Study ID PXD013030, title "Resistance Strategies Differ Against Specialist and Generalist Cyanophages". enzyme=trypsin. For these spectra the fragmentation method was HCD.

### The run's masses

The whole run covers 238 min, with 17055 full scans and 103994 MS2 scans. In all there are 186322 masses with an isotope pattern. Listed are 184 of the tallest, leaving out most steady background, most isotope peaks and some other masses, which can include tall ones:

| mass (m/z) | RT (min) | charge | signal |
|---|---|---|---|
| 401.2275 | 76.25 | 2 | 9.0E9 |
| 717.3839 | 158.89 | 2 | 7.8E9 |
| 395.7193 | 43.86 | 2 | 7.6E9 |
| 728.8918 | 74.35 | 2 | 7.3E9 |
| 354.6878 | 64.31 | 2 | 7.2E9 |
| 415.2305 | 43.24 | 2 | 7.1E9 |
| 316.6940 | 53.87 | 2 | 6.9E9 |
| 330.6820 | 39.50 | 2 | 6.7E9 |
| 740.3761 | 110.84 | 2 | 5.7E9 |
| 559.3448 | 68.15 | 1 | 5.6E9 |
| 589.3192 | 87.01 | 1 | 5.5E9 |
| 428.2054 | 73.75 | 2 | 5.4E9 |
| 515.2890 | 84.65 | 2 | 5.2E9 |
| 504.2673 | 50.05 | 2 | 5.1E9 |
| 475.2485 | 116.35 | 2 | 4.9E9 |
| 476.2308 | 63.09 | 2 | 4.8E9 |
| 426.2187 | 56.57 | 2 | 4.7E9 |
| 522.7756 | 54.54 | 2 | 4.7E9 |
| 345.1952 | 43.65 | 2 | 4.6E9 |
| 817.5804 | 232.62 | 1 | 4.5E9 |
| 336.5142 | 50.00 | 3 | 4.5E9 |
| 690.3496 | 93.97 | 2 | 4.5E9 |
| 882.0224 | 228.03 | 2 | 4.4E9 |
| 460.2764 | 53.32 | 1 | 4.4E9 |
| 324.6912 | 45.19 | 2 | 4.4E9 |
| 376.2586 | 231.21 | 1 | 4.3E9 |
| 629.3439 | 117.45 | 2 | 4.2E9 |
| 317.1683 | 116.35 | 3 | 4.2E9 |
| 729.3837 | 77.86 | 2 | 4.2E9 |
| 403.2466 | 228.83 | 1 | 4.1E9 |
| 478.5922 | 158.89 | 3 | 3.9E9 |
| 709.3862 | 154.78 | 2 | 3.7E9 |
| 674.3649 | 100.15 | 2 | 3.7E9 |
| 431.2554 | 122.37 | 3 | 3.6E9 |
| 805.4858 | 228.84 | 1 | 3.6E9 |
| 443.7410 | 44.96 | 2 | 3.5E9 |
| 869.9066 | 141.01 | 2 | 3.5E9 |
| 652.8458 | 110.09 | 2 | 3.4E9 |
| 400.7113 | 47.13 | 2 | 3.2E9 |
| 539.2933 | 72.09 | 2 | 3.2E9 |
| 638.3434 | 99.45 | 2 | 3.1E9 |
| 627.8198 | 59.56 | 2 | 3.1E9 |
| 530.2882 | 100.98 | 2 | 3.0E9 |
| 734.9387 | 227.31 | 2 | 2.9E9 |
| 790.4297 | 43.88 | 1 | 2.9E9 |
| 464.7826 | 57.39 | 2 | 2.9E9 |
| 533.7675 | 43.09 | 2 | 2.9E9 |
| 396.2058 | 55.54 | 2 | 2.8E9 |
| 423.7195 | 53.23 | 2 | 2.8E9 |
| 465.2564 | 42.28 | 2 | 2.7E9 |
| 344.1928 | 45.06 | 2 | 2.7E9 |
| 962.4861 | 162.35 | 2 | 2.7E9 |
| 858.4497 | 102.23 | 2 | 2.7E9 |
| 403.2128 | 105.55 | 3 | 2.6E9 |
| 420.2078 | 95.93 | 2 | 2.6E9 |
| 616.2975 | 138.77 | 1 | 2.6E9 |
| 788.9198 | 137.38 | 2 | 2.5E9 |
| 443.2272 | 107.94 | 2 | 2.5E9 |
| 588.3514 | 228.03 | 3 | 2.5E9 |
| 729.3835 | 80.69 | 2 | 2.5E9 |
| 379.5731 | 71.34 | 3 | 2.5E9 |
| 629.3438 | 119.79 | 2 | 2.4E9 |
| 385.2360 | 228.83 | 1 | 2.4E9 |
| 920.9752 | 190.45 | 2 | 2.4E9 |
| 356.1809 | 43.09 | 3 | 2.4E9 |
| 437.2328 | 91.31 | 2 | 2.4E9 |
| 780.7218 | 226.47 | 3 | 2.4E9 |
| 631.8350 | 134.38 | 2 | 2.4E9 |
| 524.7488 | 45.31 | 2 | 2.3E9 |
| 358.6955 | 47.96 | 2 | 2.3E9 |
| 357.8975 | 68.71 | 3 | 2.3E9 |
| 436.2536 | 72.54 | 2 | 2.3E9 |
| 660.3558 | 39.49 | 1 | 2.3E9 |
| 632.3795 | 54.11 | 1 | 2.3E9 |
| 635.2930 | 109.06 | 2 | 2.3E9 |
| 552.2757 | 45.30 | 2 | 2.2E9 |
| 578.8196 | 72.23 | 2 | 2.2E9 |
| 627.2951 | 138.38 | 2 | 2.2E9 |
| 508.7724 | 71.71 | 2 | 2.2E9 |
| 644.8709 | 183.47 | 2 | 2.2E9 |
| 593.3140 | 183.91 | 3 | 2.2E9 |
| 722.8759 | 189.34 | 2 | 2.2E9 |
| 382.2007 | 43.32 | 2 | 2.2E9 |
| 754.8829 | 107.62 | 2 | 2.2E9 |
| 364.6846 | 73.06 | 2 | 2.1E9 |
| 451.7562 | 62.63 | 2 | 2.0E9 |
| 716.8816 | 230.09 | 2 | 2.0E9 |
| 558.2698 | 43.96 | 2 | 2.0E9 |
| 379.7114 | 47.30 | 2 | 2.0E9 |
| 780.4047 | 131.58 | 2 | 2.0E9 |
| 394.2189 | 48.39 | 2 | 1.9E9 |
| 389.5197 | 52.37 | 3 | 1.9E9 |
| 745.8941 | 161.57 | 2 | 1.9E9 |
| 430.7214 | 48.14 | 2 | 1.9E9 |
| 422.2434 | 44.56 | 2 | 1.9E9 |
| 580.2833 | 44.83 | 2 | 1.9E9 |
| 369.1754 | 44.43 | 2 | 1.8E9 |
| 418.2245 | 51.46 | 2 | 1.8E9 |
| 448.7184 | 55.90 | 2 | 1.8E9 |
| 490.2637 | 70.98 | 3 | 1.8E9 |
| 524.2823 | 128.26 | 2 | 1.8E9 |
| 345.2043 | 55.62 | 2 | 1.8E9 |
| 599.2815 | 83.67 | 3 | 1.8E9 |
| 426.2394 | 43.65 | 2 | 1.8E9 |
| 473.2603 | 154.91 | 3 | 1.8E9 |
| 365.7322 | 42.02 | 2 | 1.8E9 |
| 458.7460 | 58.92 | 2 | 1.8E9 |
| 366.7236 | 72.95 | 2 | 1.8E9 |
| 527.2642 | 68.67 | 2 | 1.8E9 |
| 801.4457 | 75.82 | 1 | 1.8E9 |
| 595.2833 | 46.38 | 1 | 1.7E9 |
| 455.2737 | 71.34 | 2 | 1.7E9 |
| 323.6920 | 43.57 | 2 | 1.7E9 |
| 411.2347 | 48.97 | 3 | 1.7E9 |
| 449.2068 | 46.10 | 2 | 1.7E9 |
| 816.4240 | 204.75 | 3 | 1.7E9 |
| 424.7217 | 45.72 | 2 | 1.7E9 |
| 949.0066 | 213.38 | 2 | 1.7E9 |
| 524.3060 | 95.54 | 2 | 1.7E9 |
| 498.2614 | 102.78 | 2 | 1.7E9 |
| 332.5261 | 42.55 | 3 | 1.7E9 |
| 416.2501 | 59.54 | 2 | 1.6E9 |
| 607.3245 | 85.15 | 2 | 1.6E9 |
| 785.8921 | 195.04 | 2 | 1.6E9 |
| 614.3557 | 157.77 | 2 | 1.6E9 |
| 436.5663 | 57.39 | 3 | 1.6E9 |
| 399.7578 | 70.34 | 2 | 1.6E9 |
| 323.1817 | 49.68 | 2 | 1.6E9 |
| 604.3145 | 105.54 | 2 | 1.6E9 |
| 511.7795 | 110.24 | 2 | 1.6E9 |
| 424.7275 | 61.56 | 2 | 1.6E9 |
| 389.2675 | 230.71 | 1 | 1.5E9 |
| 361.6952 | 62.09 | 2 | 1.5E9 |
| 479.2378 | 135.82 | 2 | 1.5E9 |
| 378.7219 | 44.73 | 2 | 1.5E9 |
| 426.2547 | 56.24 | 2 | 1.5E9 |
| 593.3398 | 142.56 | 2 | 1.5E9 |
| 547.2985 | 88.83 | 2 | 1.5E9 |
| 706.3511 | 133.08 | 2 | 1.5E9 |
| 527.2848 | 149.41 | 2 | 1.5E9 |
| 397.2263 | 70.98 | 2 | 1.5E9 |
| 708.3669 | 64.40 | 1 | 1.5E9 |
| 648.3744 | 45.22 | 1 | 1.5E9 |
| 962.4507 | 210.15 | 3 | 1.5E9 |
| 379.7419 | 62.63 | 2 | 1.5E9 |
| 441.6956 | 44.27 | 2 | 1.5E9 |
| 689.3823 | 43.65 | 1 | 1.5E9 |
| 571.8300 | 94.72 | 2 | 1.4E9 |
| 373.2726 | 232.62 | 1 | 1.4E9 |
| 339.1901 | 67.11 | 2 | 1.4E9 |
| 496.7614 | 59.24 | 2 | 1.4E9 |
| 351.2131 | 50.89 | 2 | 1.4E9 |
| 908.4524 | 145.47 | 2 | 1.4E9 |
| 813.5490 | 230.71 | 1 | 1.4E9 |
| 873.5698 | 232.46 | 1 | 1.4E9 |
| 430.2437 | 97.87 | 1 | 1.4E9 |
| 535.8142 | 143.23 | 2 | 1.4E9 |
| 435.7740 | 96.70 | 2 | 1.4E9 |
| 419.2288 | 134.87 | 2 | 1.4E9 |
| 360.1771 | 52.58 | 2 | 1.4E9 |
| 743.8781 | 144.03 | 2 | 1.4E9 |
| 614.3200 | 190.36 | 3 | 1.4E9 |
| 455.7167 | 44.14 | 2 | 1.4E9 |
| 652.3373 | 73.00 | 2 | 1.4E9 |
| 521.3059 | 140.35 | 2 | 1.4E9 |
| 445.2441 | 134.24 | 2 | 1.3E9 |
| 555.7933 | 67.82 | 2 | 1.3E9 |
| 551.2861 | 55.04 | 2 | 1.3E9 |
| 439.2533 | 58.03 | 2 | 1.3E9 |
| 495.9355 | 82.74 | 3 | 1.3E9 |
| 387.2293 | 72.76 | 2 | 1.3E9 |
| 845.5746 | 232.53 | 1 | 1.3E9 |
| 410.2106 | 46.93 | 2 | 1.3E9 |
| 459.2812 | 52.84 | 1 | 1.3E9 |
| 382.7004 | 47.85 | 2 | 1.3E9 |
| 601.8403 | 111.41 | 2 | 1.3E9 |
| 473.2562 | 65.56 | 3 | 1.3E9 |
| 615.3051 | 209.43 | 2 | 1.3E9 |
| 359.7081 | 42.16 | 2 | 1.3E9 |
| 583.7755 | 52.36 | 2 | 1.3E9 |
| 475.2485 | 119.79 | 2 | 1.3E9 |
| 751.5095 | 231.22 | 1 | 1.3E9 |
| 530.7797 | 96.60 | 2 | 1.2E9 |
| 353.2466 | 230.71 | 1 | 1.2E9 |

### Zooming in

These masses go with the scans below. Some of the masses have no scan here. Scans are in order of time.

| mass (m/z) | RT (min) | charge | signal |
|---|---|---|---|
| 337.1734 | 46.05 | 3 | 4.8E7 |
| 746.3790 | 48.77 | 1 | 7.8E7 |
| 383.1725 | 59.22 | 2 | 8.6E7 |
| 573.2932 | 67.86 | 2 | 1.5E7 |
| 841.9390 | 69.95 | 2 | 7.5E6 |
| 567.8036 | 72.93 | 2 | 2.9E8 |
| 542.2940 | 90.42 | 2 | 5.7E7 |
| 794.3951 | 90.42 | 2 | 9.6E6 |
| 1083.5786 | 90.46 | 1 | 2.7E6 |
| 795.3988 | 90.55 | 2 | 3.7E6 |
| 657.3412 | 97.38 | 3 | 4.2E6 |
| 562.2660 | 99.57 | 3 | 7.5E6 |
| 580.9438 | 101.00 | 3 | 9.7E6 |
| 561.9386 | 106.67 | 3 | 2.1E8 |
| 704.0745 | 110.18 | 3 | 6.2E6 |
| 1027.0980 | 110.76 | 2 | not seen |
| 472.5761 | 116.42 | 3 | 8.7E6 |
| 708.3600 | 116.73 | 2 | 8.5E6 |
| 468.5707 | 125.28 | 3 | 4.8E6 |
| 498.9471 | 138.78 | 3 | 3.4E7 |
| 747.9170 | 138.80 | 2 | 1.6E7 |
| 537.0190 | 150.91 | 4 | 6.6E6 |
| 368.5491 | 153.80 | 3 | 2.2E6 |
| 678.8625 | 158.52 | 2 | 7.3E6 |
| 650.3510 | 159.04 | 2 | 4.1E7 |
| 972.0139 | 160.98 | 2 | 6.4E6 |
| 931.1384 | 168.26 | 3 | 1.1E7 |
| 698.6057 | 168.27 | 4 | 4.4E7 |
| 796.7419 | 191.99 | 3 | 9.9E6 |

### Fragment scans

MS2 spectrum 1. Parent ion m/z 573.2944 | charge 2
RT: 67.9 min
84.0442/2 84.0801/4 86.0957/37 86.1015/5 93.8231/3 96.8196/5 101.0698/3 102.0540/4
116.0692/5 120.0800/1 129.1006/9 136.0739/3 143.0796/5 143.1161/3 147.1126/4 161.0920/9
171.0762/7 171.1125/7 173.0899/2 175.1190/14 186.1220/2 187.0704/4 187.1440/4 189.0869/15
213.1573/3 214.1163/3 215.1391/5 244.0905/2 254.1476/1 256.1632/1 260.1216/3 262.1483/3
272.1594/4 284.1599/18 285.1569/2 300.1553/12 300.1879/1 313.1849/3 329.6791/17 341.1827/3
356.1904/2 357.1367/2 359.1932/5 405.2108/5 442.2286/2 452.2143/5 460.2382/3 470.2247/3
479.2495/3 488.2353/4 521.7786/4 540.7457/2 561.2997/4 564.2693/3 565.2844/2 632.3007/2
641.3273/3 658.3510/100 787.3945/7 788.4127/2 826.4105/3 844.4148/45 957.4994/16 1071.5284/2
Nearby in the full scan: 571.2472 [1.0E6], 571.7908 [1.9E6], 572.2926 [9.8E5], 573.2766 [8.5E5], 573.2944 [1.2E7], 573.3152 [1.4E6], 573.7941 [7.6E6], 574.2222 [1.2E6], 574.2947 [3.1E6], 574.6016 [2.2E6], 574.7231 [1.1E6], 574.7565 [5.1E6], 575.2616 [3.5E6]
Leading candidate: STLGEPGVTER [near certain, 99%]
Explained peaks:
84.04  immonium E-18
86.10  immonium L/I
102.05  immonium E
143.12  int. LG-28
161.09  a2
171.08  b2-18
171.11  int. LG
175.12  y1
187.07  int. GE
187.14  int. TL-28
189.09  b2
215.14  int. TL
254.15  int. PGV
272.16  int. TLG
284.16  b3-18
300.16  int. LGE
329.68  y6^2
341.18  b4-18
359.19  b4
405.21  y3
460.24  a5
470.22  b5-18
479.25  y9^2
488.24  b5
561.30  y5
641.33  y6-17
658.35  y6
787.39  y7
826.41  y8-18
844.41  y8
957.50  y9

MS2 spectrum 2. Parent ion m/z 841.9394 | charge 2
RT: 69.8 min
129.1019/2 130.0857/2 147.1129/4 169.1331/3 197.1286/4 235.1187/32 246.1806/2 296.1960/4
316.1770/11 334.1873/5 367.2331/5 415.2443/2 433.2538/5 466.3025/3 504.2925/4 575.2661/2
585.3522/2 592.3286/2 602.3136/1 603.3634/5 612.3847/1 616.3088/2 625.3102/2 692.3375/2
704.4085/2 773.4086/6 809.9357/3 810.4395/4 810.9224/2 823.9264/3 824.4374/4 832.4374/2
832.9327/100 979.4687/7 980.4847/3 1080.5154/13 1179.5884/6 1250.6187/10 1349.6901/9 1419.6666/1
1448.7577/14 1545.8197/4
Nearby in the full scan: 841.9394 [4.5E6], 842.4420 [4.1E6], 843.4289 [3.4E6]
Leading candidate: HPVVAVTGSS(fo)GAGTSTVK [toss-up, 40%]; or HPVVAVTGS(fo)SGAGTSTVK [toss-up, 40%]; or HPVVAVTGSSGAGT(fo)STVK [long shot, 5%]
Explained peaks under the best match:
129.10  y1-18
130.09  y1-17
147.11  y1
169.13  int. PV-28
197.13  int. PV
235.12  b2
246.18  y2
296.20  int. PVV
316.18  b3-18
334.19  b3
367.23  int. PVVA
415.24  b4-18
433.25  b4
466.30  int. PVVAV
504.29  b5
585.35  b6-18
592.33  y6
603.36  b6
616.31  b14-18^2
625.31  b14^2
704.41  b7
773.41  y17^2
832.93  precursor-18^2
979.47  y11
1080.52  y12
1179.59  y13
1250.62  y14
1349.69  y15
1448.76  y16
1545.82  y17

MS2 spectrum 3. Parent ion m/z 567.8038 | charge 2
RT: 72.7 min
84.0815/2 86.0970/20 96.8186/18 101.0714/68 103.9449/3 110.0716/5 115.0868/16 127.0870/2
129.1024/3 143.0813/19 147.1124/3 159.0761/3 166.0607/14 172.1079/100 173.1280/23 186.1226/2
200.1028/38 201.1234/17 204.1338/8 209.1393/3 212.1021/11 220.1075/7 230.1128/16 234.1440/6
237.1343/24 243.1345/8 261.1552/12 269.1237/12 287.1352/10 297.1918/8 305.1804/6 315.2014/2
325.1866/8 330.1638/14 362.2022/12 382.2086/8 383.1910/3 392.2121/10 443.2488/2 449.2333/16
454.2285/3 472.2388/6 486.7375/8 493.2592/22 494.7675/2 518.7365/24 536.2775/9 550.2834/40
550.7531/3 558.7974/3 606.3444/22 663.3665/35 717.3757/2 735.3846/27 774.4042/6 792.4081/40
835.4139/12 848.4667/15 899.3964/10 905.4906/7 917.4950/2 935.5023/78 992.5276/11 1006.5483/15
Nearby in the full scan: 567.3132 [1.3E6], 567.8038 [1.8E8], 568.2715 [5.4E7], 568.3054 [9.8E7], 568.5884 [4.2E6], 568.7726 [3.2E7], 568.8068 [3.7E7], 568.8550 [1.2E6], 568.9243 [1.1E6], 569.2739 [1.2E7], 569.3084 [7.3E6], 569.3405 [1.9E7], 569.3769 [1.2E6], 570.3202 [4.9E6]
Leading candidate: (cam)-AASLEITSTGK [likely, 65%]
Explained peaks:
84.08  immonium K-17
86.10  immonium L/I
101.07  a1
129.10  y1-18
147.11  y1
159.08  int. AS
172.11  a2
173.13  int. SL-28
186.12  y2-18
200.10  b2
201.12  int. SL
204.13  y2
243.13  int. LE
269.12  b3-18
287.14  b3
305.18  y3
330.16  int. SLE
382.21  b4-18
392.21  y4
443.25  int. SLEI
493.26  y5
494.77  y10-18^2
558.80  precursor-18^2
606.34  y6
717.38  y7-18
735.38  y7
848.47  y8
917.50  y9-18
935.50  y9
1006.55  y10

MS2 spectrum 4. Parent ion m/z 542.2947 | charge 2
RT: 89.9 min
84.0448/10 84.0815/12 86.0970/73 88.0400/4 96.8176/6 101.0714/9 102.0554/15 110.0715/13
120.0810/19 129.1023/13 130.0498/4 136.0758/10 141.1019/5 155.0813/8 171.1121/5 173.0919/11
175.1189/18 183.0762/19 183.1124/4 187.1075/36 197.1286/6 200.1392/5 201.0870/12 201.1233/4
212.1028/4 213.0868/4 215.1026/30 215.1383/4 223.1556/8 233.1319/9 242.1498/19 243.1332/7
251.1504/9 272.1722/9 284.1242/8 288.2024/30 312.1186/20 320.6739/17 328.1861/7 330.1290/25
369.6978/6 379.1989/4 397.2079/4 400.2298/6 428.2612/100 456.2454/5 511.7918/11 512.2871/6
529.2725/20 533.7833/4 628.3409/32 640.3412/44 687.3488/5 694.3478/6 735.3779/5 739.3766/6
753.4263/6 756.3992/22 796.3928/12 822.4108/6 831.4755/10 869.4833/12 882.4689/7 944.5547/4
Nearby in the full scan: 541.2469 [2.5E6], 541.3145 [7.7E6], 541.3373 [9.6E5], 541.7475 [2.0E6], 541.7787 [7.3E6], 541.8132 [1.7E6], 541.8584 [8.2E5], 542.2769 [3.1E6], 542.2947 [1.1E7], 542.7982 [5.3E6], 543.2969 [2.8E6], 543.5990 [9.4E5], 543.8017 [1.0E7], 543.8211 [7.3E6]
Leading candidate: DVLQVEQPR [near certain, 99%]
Explained peaks:
84.04  immonium E-18
86.10  immonium L/I
88.04  a1
101.07  immonium Q
102.06  immonium E
175.12  y1
187.11  a2
215.10  b2
272.17  y2
328.19  b3
369.70  y6-18^2
400.23  y3
456.25  b4
529.27  y4
533.78  precursor-17^2
628.34  y5
739.38  y6-17
756.40  y6
869.48  y7
Further peaks fit a co-eluting peptide: EAELPDPGVR [z=2] - b2 201.09, b3 330.13, y4 428.26, y6 640.34, y7 753.43, y8 882.47

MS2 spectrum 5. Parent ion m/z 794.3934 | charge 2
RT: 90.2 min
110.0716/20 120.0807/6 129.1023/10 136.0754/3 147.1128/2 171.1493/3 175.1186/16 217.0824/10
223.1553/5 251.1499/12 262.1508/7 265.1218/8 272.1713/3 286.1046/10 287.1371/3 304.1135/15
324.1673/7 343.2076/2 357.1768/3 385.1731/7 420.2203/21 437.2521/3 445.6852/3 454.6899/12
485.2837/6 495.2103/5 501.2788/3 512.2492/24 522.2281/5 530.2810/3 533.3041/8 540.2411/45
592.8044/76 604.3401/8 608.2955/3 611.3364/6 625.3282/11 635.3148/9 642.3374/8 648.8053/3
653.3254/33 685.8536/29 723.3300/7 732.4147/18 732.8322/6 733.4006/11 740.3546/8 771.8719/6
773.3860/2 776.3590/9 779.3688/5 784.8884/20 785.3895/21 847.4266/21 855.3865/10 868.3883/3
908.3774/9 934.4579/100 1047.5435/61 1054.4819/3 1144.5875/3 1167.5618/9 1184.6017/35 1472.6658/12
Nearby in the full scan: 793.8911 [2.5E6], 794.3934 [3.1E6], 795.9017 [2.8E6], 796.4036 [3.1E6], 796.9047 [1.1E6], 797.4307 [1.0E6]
Leading candidate: TDSVHLSDQAISASR picked at isotope +1 [near certain, 99%]
Explained peaks:
110.07  immonium H
175.12  y1
217.08  b2
223.16  int. HL-28
251.15  int. HL
262.15  y2
286.10  b3-18
304.11  b3
324.17  int. SVH
385.17  b4-18
420.22  y4
437.25  int. SVHL
512.25  a5
522.23  b5-18
533.30  y5
540.24  b5
592.80  y11^2
604.34  y6
625.33  a6
635.31  b6-18
642.34  y12^2
653.33  b6
685.85  y13^2
740.35  b7
784.89  precursor-18^2
785.39  precursor-18^2 13C
847.43  y8
855.39  b8
934.46  y9
1047.54  y10
1054.48  b10
1167.56  b11
1184.60  y11

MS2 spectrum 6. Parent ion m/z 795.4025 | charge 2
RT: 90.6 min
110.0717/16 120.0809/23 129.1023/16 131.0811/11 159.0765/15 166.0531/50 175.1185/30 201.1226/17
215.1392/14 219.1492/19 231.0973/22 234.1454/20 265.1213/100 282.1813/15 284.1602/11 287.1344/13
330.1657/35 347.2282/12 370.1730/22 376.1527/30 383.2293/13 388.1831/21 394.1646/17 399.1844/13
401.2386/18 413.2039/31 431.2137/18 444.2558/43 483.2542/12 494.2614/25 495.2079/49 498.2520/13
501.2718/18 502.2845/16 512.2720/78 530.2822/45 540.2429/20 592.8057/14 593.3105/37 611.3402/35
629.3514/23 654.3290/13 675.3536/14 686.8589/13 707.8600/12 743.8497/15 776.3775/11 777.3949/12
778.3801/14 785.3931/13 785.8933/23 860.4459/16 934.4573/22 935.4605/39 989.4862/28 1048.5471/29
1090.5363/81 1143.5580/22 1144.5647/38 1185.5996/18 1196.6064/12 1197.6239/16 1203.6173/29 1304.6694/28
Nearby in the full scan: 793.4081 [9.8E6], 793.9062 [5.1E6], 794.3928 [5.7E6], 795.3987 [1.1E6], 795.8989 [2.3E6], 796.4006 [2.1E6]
Leading candidate: TDSVHLSDQAISASR picked at isotope +3 [long shot, 30%]
Explained peaks:
110.07  immonium H
175.12  y1
540.24  b5
592.81  y11^2
593.31  y11^2 13C
785.39  precursor-17^2
785.89  precursor-17^2 13C
934.46  y9
935.46  y9 13C

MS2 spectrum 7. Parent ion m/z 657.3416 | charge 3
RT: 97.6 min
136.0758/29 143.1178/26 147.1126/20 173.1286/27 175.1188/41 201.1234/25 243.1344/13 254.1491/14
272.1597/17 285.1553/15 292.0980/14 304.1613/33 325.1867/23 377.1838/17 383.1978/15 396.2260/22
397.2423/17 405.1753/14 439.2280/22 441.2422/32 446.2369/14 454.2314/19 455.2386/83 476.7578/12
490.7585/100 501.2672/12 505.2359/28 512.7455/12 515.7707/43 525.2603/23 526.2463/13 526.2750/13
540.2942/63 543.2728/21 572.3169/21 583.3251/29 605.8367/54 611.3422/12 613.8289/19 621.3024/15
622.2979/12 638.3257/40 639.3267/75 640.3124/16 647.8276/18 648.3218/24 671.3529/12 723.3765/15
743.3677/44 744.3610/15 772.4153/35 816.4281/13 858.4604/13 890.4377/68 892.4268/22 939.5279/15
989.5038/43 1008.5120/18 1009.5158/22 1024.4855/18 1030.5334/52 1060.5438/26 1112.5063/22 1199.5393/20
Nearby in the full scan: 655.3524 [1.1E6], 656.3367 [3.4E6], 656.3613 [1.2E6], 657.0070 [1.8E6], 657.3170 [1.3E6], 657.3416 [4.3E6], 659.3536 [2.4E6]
Leading candidate: RVIAC(cam)ATHAVFSPPASER picked at isotope +1 [very likely, 90%]
Explained peaks:
175.12  y1
304.16  y2
446.24  b8-18^2
455.24  b8^2
490.76  b9^2
540.29  b10^2
613.83  b11^2
638.33  y6-18
639.33  y6-18 13C
743.37  y7
772.42  b7
890.44  y8
989.50  y9
1060.54  y10

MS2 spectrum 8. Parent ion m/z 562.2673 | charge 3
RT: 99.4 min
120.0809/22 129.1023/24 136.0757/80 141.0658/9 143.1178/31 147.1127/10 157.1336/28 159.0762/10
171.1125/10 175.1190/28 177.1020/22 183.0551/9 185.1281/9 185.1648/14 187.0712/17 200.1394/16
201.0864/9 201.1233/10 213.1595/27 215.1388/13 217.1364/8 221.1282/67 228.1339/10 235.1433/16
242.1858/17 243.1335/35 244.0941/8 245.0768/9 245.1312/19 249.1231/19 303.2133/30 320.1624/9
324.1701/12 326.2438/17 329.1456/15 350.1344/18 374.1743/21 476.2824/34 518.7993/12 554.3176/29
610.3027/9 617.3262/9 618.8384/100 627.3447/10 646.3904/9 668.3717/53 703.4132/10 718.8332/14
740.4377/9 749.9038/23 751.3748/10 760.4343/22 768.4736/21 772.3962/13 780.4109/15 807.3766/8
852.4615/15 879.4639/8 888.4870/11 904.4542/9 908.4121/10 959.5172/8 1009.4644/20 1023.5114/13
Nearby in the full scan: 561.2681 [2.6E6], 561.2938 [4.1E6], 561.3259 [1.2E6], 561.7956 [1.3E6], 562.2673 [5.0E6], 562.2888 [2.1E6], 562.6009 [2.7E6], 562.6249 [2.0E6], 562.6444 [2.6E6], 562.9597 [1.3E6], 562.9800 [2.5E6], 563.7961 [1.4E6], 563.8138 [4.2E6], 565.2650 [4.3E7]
Leading candidate: TFAEQVTTEEMN(deam)KR [likely, 75%]
Explained peaks:
120.08  immonium F
175.12  y1
221.13  a2
249.12  b2
303.21  y2
320.16  b3
718.83  y12^2
807.38  y6
908.41  y7
1009.46  y8

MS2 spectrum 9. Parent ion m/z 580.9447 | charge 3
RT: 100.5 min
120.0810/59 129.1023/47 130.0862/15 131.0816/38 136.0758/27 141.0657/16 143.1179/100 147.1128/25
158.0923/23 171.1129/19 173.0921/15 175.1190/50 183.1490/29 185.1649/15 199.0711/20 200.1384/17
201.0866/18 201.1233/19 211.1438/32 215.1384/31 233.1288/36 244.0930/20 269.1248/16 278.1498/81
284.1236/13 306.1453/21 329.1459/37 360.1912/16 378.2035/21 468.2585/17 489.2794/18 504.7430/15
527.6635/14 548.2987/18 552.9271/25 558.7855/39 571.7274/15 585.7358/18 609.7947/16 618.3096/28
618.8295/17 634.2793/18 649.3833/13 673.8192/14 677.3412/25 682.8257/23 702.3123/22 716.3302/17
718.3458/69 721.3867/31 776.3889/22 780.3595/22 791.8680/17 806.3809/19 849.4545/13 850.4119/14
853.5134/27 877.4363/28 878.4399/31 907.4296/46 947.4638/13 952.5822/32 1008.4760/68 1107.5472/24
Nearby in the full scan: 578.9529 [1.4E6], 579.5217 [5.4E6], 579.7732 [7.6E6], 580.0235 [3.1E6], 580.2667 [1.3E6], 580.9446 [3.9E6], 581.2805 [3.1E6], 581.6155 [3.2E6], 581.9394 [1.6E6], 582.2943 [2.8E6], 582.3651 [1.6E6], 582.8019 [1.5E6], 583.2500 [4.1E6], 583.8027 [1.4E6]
Leading candidate: (cam)-TFAEQVTTEEMNKR [toss-up, 55%]
Explained peaks:
120.08  immonium F
131.08  a1
158.09  y1-17
175.12  y1
278.15  a2
306.15  b2
329.15  int. AEQ
504.74  y8^2
548.30  y4
609.79  y10-17^2
618.31  y10^2
634.28  b5
673.82  y11-18^2
677.34  y5
682.83  y11^2
716.33  b6-17
718.35  y12^2
806.38  y6
907.43  y7
1008.48  y8
1107.55  y9

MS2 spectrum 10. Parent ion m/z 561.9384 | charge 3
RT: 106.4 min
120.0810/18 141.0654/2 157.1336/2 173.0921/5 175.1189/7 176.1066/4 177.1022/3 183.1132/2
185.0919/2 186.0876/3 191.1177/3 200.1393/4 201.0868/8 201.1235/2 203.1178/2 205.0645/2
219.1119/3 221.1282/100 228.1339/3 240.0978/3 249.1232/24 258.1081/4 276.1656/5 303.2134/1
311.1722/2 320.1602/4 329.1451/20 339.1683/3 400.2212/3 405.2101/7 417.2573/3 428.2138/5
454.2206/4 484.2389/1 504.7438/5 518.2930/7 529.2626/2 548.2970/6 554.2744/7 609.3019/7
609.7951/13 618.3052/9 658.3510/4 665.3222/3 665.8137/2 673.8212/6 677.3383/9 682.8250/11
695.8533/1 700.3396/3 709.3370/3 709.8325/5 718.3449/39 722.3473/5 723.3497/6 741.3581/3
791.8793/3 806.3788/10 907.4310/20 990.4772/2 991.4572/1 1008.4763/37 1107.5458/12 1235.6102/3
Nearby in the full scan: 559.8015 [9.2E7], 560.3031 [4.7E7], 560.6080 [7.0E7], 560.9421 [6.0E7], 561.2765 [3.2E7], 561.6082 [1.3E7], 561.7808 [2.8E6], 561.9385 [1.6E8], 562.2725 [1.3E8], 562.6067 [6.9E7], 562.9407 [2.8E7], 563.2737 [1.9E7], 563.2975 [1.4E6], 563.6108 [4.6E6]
Leading candidate: TFAEQVTTEEMNKR [near certain, 99%]
Explained peaks:
120.08  immonium F
173.09  int. AE-28
175.12  y1
183.11  int. VT-18
191.12  int. FA-28
200.14  int. QV-28
201.09  int. AE
201.12  int. VT
219.11  int. FA
221.13  a2
228.13  int. QV
240.10  int. EQ-18
249.12  b2
258.11  int. EQ
303.21  y2
320.16  b3
329.15  int. AEQ
417.26  y3
428.21  int. AEQV
454.22  y7^2
504.74  y8^2
548.30  y4
554.27  y9^2
609.30  y10-18^2
609.80  y10-17^2
618.31  y10^2
673.82  y11-18^2
677.34  y5
682.83  y11^2
709.34  y12-18^2
709.83  y12-17^2
718.34  y12^2
791.88  y13^2
806.38  y6
907.43  y7
991.46  y8-17
1008.48  y8
1107.55  y9
1235.61  y10

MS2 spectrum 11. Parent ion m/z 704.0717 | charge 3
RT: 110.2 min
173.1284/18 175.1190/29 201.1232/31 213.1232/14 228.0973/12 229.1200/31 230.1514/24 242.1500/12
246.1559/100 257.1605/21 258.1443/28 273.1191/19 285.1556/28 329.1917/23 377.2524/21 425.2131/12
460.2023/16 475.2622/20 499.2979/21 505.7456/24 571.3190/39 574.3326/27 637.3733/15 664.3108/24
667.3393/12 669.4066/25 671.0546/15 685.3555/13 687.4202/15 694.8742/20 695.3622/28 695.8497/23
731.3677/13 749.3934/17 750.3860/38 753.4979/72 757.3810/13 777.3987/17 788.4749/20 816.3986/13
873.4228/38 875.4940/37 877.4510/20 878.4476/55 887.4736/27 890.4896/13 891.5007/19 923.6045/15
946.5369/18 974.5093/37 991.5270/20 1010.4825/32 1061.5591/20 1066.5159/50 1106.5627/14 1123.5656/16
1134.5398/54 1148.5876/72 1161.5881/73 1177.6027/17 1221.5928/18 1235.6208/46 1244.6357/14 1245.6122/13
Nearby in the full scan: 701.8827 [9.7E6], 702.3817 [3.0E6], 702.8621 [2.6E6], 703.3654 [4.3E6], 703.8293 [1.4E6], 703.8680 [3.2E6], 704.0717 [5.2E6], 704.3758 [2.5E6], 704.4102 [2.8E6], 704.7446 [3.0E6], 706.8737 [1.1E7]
Leading candidate: VTKEESIDLTAGIPKPVK(cam)K [long shot, 20%]; or VTKEESIDLTAGIPK(cam)PVKK [long shot, 15%]
Explained peaks under the best match:
173.13  a2
201.12  b2
377.25  y6^2
637.37  y17^3
671.05  y18^3
753.50  y6
891.50  y16^2
923.60  y8
946.54  y17-18^2
1244.64  b12

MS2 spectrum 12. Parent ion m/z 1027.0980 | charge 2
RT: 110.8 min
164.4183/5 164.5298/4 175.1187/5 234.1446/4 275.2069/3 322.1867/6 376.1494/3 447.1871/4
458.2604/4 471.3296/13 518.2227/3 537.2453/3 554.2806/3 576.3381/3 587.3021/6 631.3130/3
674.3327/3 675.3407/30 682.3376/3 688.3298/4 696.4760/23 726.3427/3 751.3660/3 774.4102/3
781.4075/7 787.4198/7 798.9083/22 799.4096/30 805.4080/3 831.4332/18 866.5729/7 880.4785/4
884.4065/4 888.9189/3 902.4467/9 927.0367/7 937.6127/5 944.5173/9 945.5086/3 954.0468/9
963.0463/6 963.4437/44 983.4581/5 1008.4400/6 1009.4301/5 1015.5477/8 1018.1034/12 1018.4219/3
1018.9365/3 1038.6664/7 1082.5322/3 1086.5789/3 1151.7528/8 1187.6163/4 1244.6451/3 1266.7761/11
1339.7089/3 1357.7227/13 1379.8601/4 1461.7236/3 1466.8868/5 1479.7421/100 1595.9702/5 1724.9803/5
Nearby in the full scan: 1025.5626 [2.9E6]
Leading candidate: VTKEESIDLTAGIPKPVKK [near certain, 99%]
Explained peaks:
275.21  y2
458.26  b4
471.33  y4
587.30  b5
674.33  b6
696.48  y6
787.42  b7
866.57  y8
902.45  b8
927.04  y17^2
937.61  y9
954.05  b18^2
1018.10  precursor-18^2
1038.67  y10
1151.75  y11
1187.62  b11
1244.65  b12
1266.78  y12
1339.71  b13-18
1357.72  b13
1379.86  y13
1466.89  y14
1724.98  y16

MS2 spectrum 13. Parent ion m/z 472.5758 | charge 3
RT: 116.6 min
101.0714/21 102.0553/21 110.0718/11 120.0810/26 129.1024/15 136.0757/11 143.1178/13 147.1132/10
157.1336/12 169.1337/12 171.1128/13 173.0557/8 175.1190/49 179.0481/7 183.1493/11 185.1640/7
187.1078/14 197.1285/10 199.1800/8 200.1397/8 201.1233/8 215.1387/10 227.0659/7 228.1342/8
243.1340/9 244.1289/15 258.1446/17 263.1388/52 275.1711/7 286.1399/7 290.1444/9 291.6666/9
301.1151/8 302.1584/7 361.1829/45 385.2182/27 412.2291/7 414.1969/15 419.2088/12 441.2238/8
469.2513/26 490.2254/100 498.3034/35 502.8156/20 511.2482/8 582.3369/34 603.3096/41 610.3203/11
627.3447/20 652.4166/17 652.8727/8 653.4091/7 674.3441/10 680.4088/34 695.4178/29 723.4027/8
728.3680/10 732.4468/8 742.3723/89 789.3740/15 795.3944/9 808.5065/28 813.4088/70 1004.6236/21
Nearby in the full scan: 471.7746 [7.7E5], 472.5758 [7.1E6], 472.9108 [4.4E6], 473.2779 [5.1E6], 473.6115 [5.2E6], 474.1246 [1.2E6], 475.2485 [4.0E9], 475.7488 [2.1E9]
Leading candidate: RVEIEDALEADR [near certain, 99%]
Explained peaks:
102.06  immonium E
120.08  b2-17^2
175.12  y1
215.14  int. EI-28
243.13  int. EI
290.14  y2
302.16  y5^2
361.18  y3
385.22  b3
490.23  y4
498.30  b4
603.31  y5
610.32  b5-17
627.34  b5
674.34  y6
742.37  b6
789.37  y7
795.39  b7-18
813.41  b7

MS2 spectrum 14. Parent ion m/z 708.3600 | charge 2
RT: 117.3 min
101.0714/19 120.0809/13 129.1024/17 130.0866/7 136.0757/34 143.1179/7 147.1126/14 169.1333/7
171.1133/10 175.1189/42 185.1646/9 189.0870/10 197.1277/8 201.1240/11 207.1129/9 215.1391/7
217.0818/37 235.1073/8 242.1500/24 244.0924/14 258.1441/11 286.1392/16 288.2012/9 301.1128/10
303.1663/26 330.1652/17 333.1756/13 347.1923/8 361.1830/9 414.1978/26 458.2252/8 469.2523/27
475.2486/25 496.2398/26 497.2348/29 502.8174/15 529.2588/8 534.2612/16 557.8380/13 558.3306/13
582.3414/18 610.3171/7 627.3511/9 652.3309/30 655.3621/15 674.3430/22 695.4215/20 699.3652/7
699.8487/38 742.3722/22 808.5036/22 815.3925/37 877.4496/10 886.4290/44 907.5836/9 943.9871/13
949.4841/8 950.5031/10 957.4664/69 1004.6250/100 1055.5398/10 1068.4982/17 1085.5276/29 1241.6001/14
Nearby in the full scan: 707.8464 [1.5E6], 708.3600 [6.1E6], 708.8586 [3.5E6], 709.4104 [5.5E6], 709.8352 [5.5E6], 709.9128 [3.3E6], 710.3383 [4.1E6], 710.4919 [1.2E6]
Same neutral mass as scan 13, at another charge. The peaks in common include scan 13's b5, b6, y1, y3 and y6.
Leading candidate: RVEIEDALEADR [very likely, 90%]
Explained peaks:
175.12  y1
361.18  y3
610.32  b5-17
627.35  b5
674.34  y6
699.85  precursor-17^2
742.37  b6
1055.54  b9
1241.60  b11
Further peaks fit a co-eluting peptide: TDIQAAYGVYGEK [z=2] - y1 147.11, b2 217.08, b3 330.17, y3 333.18, b4 458.23, y4 496.24, b5 529.26, y6 652.33, y7 815.39, y8 886.43, y9 957.47, y10 1085.53

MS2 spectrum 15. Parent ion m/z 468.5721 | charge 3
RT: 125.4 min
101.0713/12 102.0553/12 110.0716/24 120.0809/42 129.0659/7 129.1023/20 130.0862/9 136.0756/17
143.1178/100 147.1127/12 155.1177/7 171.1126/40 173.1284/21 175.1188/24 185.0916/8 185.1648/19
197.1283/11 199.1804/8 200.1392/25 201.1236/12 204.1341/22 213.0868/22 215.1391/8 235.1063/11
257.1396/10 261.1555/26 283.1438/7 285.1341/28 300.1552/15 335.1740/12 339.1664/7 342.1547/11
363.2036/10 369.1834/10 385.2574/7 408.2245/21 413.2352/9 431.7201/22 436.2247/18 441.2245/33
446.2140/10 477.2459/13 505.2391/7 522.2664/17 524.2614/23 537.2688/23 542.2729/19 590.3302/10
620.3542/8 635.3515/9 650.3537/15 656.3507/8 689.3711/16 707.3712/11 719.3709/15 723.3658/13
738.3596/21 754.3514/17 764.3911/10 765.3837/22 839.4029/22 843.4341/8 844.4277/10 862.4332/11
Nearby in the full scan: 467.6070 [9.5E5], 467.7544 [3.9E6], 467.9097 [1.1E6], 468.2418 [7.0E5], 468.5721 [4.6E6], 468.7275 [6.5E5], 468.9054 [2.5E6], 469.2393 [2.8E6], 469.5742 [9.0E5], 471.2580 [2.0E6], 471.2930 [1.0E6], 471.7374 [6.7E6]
Leading candidate: HFGVTPDLTTMGK [near certain, 99%]
Explained peaks:
110.07  immonium H
120.08  immonium F
129.10  y1-18
130.09  y1-17
147.11  y1
204.13  y2
257.14  a2
285.13  b2
335.17  y3
342.15  b3
431.72  y8^2
436.22  y4
441.22  b4
524.26  b5-18
537.27  y5
542.27  b5
650.35  y6
754.35  b7
765.38  y7
844.43  y8-18
862.43  y8

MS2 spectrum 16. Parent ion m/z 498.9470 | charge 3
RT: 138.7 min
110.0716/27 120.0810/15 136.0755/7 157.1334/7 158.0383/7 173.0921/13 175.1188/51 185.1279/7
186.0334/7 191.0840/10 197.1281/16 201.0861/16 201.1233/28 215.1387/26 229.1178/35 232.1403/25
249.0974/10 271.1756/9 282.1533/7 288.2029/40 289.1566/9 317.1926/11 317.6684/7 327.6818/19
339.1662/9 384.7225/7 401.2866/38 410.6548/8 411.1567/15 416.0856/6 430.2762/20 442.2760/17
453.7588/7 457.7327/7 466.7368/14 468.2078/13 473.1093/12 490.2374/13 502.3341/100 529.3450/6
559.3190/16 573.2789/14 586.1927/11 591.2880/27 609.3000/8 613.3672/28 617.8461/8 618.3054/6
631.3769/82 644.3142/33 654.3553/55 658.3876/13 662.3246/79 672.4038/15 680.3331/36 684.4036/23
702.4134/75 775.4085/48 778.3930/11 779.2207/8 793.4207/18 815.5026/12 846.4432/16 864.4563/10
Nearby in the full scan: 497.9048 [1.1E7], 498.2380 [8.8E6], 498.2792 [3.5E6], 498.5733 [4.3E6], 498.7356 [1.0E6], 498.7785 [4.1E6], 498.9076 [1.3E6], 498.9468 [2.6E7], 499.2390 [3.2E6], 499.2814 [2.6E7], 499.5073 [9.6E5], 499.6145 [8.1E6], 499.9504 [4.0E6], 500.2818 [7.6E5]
Leading candidate: EIQHTALAETLLR [near certain, 99%]
Explained peaks:
110.07  immonium H
157.13  int. AL-28
173.09  int. TA
175.12  y1
185.13  int. AL
201.09  int. AE
215.14  a2
271.18  y2-17
288.20  y2
401.29  y3
490.24  b4-18
502.33  y4
591.29  b5-18
609.30  b5
613.37  y5-18
617.85  y11-18^2
631.38  y5
662.32  b6-18
680.33  b6
684.40  y6-18
702.41  y6
775.41  b7-18
793.42  b7
815.50  y7
846.44  b8-18
864.46  b8

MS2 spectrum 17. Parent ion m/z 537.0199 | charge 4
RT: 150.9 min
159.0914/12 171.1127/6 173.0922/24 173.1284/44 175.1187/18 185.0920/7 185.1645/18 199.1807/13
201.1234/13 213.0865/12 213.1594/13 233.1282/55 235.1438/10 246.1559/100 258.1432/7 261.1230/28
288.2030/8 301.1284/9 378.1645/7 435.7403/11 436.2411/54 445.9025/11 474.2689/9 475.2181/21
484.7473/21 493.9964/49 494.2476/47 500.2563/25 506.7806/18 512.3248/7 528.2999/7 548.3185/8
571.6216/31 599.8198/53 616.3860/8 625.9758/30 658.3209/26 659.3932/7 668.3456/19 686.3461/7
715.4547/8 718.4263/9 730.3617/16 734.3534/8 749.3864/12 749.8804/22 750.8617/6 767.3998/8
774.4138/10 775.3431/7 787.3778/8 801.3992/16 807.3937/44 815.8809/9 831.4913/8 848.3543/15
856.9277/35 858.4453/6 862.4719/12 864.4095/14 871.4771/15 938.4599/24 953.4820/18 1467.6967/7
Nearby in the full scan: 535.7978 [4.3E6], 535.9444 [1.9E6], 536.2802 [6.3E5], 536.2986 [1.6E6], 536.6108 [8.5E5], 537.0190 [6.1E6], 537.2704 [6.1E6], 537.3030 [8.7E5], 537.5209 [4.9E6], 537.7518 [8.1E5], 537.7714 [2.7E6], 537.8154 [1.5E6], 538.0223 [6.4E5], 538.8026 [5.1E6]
Leading candidate: TAPYVDYHWVARPDLDAR [near certain, 99%]
Explained peaks:
159.09  immonium W
171.11  int. VA
173.09  b2
175.12  y1
185.09  int. PD-28
213.09  int. PD
233.13  int. PY-28
246.16  y2
261.12  int. PY
301.13  int. YH
378.16  int. YVD
445.90  y11^3
474.27  y4
475.22  int. PYVD
494.00  y16^4
494.25  int. HWVA
500.26  y12^3
506.78  y9^2
571.62  y14^3
599.82  y10^2
625.98  y15^3
658.32  y16^3
668.35  y11^2
686.35  y6
730.36  b12^2
749.88  y12^2
775.34  int. PYVDYH
807.39  y13^2
856.93  y14^2
938.46  y15^2

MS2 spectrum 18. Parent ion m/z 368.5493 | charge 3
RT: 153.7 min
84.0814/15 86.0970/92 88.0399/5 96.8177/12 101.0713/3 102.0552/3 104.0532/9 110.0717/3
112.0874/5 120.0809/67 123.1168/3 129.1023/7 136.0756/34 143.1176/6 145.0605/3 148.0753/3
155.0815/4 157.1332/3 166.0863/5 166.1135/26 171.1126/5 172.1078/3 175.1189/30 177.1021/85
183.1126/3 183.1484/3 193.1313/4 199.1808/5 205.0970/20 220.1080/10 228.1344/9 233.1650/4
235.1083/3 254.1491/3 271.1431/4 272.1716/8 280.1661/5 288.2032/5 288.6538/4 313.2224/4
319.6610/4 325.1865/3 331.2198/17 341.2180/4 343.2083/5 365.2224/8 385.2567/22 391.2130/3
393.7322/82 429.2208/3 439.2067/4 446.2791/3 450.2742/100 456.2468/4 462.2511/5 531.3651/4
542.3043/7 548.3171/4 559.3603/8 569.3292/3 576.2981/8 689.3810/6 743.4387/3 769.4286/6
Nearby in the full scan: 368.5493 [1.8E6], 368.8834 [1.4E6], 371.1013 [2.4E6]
Leading candidate: GFLGGILDRR [near certain, 99%]
Explained peaks:
86.10  immonium L/I
88.04  immonium D
112.09  immonium R-17
120.08  immonium F
143.12  int. LG-28
166.11  y2^2
171.11  int. LG
175.12  y1
177.10  a2
205.10  b2
228.13  int. LGG
280.17  y4^2
331.22  y2
341.22  int. LGGI
365.22  y6^2
393.73  y7^2
429.22  y3-17
450.27  y8^2
542.30  y4-17
769.43  y7-17

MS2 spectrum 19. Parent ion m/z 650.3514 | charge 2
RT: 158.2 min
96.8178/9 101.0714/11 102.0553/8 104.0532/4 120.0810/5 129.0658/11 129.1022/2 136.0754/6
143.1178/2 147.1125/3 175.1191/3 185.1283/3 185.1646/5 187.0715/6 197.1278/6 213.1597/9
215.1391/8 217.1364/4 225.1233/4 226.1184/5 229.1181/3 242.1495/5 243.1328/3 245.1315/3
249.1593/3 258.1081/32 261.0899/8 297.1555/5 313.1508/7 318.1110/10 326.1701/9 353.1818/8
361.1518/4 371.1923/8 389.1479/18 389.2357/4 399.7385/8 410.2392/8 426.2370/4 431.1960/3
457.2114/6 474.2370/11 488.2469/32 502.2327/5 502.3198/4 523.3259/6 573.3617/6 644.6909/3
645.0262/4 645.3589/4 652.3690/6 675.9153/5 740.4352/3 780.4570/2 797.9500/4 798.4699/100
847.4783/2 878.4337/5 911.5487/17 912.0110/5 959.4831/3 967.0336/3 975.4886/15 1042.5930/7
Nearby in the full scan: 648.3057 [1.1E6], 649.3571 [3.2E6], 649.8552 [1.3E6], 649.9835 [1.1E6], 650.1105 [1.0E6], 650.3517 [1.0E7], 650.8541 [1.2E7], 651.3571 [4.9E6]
Leading candidate: AGEMLPQALLEK [near certain, 99%]
Explained peaks:
101.07  a2
102.06  immonium E
104.05  immonium M
129.07  b2
129.10  y1-18
147.11  y1
185.13  int. AL
187.07  int. GE
215.14  int. LE-28
217.14  int. ML-28
225.12  int. LE-18
226.12  int. PQ
243.13  int. LE
245.13  int. ML
258.11  b3
261.09  int. EM
297.16  int. PQA
318.11  int. GEM
361.15  a4
389.15  b4
389.24  y3
399.74  y7^2
410.24  int. LPQA
431.20  int. GEML
474.24  a5
502.23  b5
502.32  y4
523.33  int. PQALL
573.36  y5
652.37  int. PQALLE
780.46  y7-18
798.47  y7
911.55  y8
1042.59  y9

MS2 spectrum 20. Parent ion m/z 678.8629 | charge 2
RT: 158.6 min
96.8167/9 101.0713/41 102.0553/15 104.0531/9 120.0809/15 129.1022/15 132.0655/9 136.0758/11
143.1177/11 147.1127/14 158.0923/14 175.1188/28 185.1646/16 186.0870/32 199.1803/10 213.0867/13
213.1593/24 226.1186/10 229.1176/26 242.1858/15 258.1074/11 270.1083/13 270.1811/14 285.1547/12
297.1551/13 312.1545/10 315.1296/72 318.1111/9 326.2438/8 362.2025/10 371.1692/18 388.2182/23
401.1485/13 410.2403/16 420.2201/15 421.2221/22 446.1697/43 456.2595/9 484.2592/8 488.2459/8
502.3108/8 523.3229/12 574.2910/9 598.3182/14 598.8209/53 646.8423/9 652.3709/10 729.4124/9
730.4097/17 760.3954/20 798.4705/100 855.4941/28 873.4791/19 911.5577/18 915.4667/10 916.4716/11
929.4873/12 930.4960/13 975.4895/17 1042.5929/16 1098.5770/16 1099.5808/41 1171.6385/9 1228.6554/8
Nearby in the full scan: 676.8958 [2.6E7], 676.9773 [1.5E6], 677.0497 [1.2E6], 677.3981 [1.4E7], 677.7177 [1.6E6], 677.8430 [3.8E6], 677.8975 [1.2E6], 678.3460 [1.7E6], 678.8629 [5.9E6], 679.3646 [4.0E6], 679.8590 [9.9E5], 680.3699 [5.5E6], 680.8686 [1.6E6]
Compared with scan 19, the neutral mass is about 57.02 Da heavier. Recurring here: that scan's y1, y7, y8 and y9. Shifted by that mass: scan 19's b2 to 186.09, b3 to 315.13, b4 to 446.17.
Leading candidate: (cam)-AGEMLPQALLEK [very likely, 90%]
Explained peaks:
101.07  a1
102.06  immonium E
104.05  immonium M
129.10  y1-18
147.11  y1
158.09  a2
186.09  b2
297.16  int. PQA
315.13  b3
318.11  int. GEM
410.24  int. LPQA
446.17  b4
523.32  int. PQALL
798.47  y7
911.56  y8
1042.59  y9
1171.64  y10
1228.66  y11

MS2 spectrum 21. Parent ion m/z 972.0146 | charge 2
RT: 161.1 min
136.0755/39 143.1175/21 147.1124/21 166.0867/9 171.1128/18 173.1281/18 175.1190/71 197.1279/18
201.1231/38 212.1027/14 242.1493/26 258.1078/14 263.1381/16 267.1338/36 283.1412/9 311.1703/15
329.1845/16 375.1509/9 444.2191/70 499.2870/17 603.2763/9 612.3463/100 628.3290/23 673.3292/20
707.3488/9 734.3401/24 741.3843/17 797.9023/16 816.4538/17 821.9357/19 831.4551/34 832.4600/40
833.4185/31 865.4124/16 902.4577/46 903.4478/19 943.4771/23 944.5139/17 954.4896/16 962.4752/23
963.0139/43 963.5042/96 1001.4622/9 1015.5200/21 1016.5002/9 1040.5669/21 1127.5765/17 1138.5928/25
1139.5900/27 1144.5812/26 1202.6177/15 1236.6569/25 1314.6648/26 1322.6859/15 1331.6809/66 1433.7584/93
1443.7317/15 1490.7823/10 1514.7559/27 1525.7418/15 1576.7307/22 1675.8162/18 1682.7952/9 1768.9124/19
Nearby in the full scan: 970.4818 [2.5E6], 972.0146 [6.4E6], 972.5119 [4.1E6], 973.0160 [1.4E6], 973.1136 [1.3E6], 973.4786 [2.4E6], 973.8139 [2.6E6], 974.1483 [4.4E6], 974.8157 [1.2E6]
Leading candidate: DALKAEGLELPTETDALR picked at isotope +1 [very likely, 85%]; or RVIGADESLGELSGLAAER [long shot, 5%]
Explained peaks under the best match:
175.12  y1
258.11  int. AEG
311.17  int. KAE-18
329.18  int. KAE
499.29  b5
628.33  b6
821.94  y15^2
902.46  y8
1040.57  b10
1144.58  y10
1443.73  y13
1514.76  y14

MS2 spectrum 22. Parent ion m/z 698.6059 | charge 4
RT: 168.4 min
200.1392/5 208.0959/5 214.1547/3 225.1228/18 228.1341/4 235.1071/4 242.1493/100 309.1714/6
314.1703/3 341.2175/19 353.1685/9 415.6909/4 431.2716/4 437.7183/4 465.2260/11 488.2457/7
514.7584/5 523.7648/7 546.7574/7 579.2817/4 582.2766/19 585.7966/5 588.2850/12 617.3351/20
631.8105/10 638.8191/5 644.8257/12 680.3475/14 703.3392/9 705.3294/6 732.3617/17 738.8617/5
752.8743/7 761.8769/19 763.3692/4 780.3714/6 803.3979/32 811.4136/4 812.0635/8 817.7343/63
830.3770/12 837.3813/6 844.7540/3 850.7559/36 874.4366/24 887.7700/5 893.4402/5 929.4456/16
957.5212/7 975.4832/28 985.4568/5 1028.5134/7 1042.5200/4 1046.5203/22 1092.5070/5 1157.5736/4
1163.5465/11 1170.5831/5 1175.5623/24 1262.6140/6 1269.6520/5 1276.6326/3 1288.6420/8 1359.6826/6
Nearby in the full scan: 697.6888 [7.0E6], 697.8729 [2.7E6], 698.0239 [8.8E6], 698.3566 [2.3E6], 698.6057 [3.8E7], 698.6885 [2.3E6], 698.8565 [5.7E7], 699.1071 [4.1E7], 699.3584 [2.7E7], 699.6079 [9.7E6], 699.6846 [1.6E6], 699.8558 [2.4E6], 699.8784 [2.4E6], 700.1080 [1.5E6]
Leading candidate: IQVPFRDGEQVYAIEATAADGEQKR [near certain, 99%]
Explained peaks:
200.14  int. QV-28
214.15  a2
225.12  b2-17
228.13  int. QV
235.11  int. YA
242.15  b2
309.17  y5^2
314.17  int. AIE
341.22  b3
431.27  y3
437.72  y8^2
488.25  y9^2
514.76  y10-18^2
523.76  y10^2
579.28  y11-18^2
585.80  b10^2
588.29  y11^2
617.34  y5
644.83  y12^2
680.35  y13^2
732.36  y6
752.87  y14-18^2
761.88  y14^2
803.40  y7
811.41  y15^2
817.73  y22^3
850.76  y23^3
874.44  y8
893.44  y24^3
975.48  y9
1028.51  y10-18
1042.52  b9
1046.52  y10
1170.58  b10
1175.56  y11
1269.65  b11
1288.64  y12
1359.68  y13

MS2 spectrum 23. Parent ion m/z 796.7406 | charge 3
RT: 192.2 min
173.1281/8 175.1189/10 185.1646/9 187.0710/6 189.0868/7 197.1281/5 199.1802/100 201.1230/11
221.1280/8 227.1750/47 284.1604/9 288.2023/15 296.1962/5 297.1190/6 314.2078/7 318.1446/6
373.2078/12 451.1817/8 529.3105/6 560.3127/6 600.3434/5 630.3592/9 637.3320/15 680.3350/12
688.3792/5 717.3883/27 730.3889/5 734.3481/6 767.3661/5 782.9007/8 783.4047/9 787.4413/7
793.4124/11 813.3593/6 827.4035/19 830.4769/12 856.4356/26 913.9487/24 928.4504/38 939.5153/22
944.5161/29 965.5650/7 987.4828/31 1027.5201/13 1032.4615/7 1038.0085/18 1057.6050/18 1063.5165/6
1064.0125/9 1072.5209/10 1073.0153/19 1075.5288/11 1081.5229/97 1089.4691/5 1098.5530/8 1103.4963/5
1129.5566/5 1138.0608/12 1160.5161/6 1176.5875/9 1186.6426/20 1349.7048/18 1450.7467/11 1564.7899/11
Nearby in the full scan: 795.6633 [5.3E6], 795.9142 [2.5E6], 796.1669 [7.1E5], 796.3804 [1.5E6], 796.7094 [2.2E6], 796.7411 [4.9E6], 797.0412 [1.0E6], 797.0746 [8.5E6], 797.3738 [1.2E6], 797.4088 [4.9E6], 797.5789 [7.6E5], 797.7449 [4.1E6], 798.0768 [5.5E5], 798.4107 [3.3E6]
Leading candidate: ILSTFDFNTYEINLSTRPEK [near certain, 99%]
Explained peaks:
173.13  int. LS-28
189.09  int. ST
199.18  a2
201.12  int. LS
227.18  b2
296.20  b3-18
314.21  b3
373.21  y3
451.18  int. STFD
529.31  y4
630.36  y5
717.39  y6
782.90  y13^2
783.40  y13^2 13C
830.48  y7
856.44  y14^2
913.95  y15^2
944.52  y8
987.48  y16^2
1038.01  y17^2
1057.61  y9
1072.52  y18-18^2
1073.02  y18-17^2
1081.52  y18^2
1129.56  y19-17^2
1138.06  y19^2
1186.64  y10
1349.70  y11
1450.75  y12
1564.79  y13

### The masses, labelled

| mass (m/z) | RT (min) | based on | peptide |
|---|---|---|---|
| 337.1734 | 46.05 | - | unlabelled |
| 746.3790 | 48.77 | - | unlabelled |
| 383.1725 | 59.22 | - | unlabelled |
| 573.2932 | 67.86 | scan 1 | STLGEPGVTER |
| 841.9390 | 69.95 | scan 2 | HPVVAVTGSS(fo)GAGTSTVK (site uncertain) |
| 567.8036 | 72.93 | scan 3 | (cam)-AASLEITSTGK (uncertain) |
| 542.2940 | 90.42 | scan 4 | DVLQVEQPR |
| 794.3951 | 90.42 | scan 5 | TDSVHLSDQAISASR picked at isotope +1 |
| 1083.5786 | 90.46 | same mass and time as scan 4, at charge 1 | DVLQVEQPR |
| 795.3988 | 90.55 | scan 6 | TDSVHLSDQAISASR picked at isotope +3 (only a guess) |
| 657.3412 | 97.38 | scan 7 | RVIAC(cam)ATHAVFSPPASER picked at isotope +1 |
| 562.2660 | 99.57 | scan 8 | TFAEQVTTEEMN(deam)KR (uncertain) |
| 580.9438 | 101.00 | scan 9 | (cam)-TFAEQVTTEEMNKR (uncertain) |
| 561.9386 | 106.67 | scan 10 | TFAEQVTTEEMNKR |
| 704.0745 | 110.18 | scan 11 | VTKEESIDLTAGIPKPVK(cam)K (only a guess) |
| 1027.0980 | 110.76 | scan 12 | VTKEESIDLTAGIPKPVKK |
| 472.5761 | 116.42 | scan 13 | RVEIEDALEADR |
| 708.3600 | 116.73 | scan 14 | RVEIEDALEADR |
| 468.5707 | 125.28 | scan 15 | HFGVTPDLTTMGK |
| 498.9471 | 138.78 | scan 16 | EIQHTALAETLLR |
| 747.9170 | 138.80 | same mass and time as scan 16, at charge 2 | EIQHTALAETLLR |
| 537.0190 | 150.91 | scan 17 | TAPYVDYHWVARPDLDAR |
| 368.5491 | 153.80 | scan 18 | GFLGGILDRR |
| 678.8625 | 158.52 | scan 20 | (cam)-AGEMLPQALLEK |
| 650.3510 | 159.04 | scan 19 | AGEMLPQALLEK |
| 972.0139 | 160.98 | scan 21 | DALKAEGLELPTETDALR picked at isotope +1 |
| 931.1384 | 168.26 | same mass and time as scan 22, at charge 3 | IQVPFRDGEQVYAIEATAADGEQKR |
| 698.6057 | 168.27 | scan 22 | IQVPFRDGEQVYAIEATAADGEQKR |
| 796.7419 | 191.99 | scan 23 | ILSTFDFNTYEINLSTRPEK |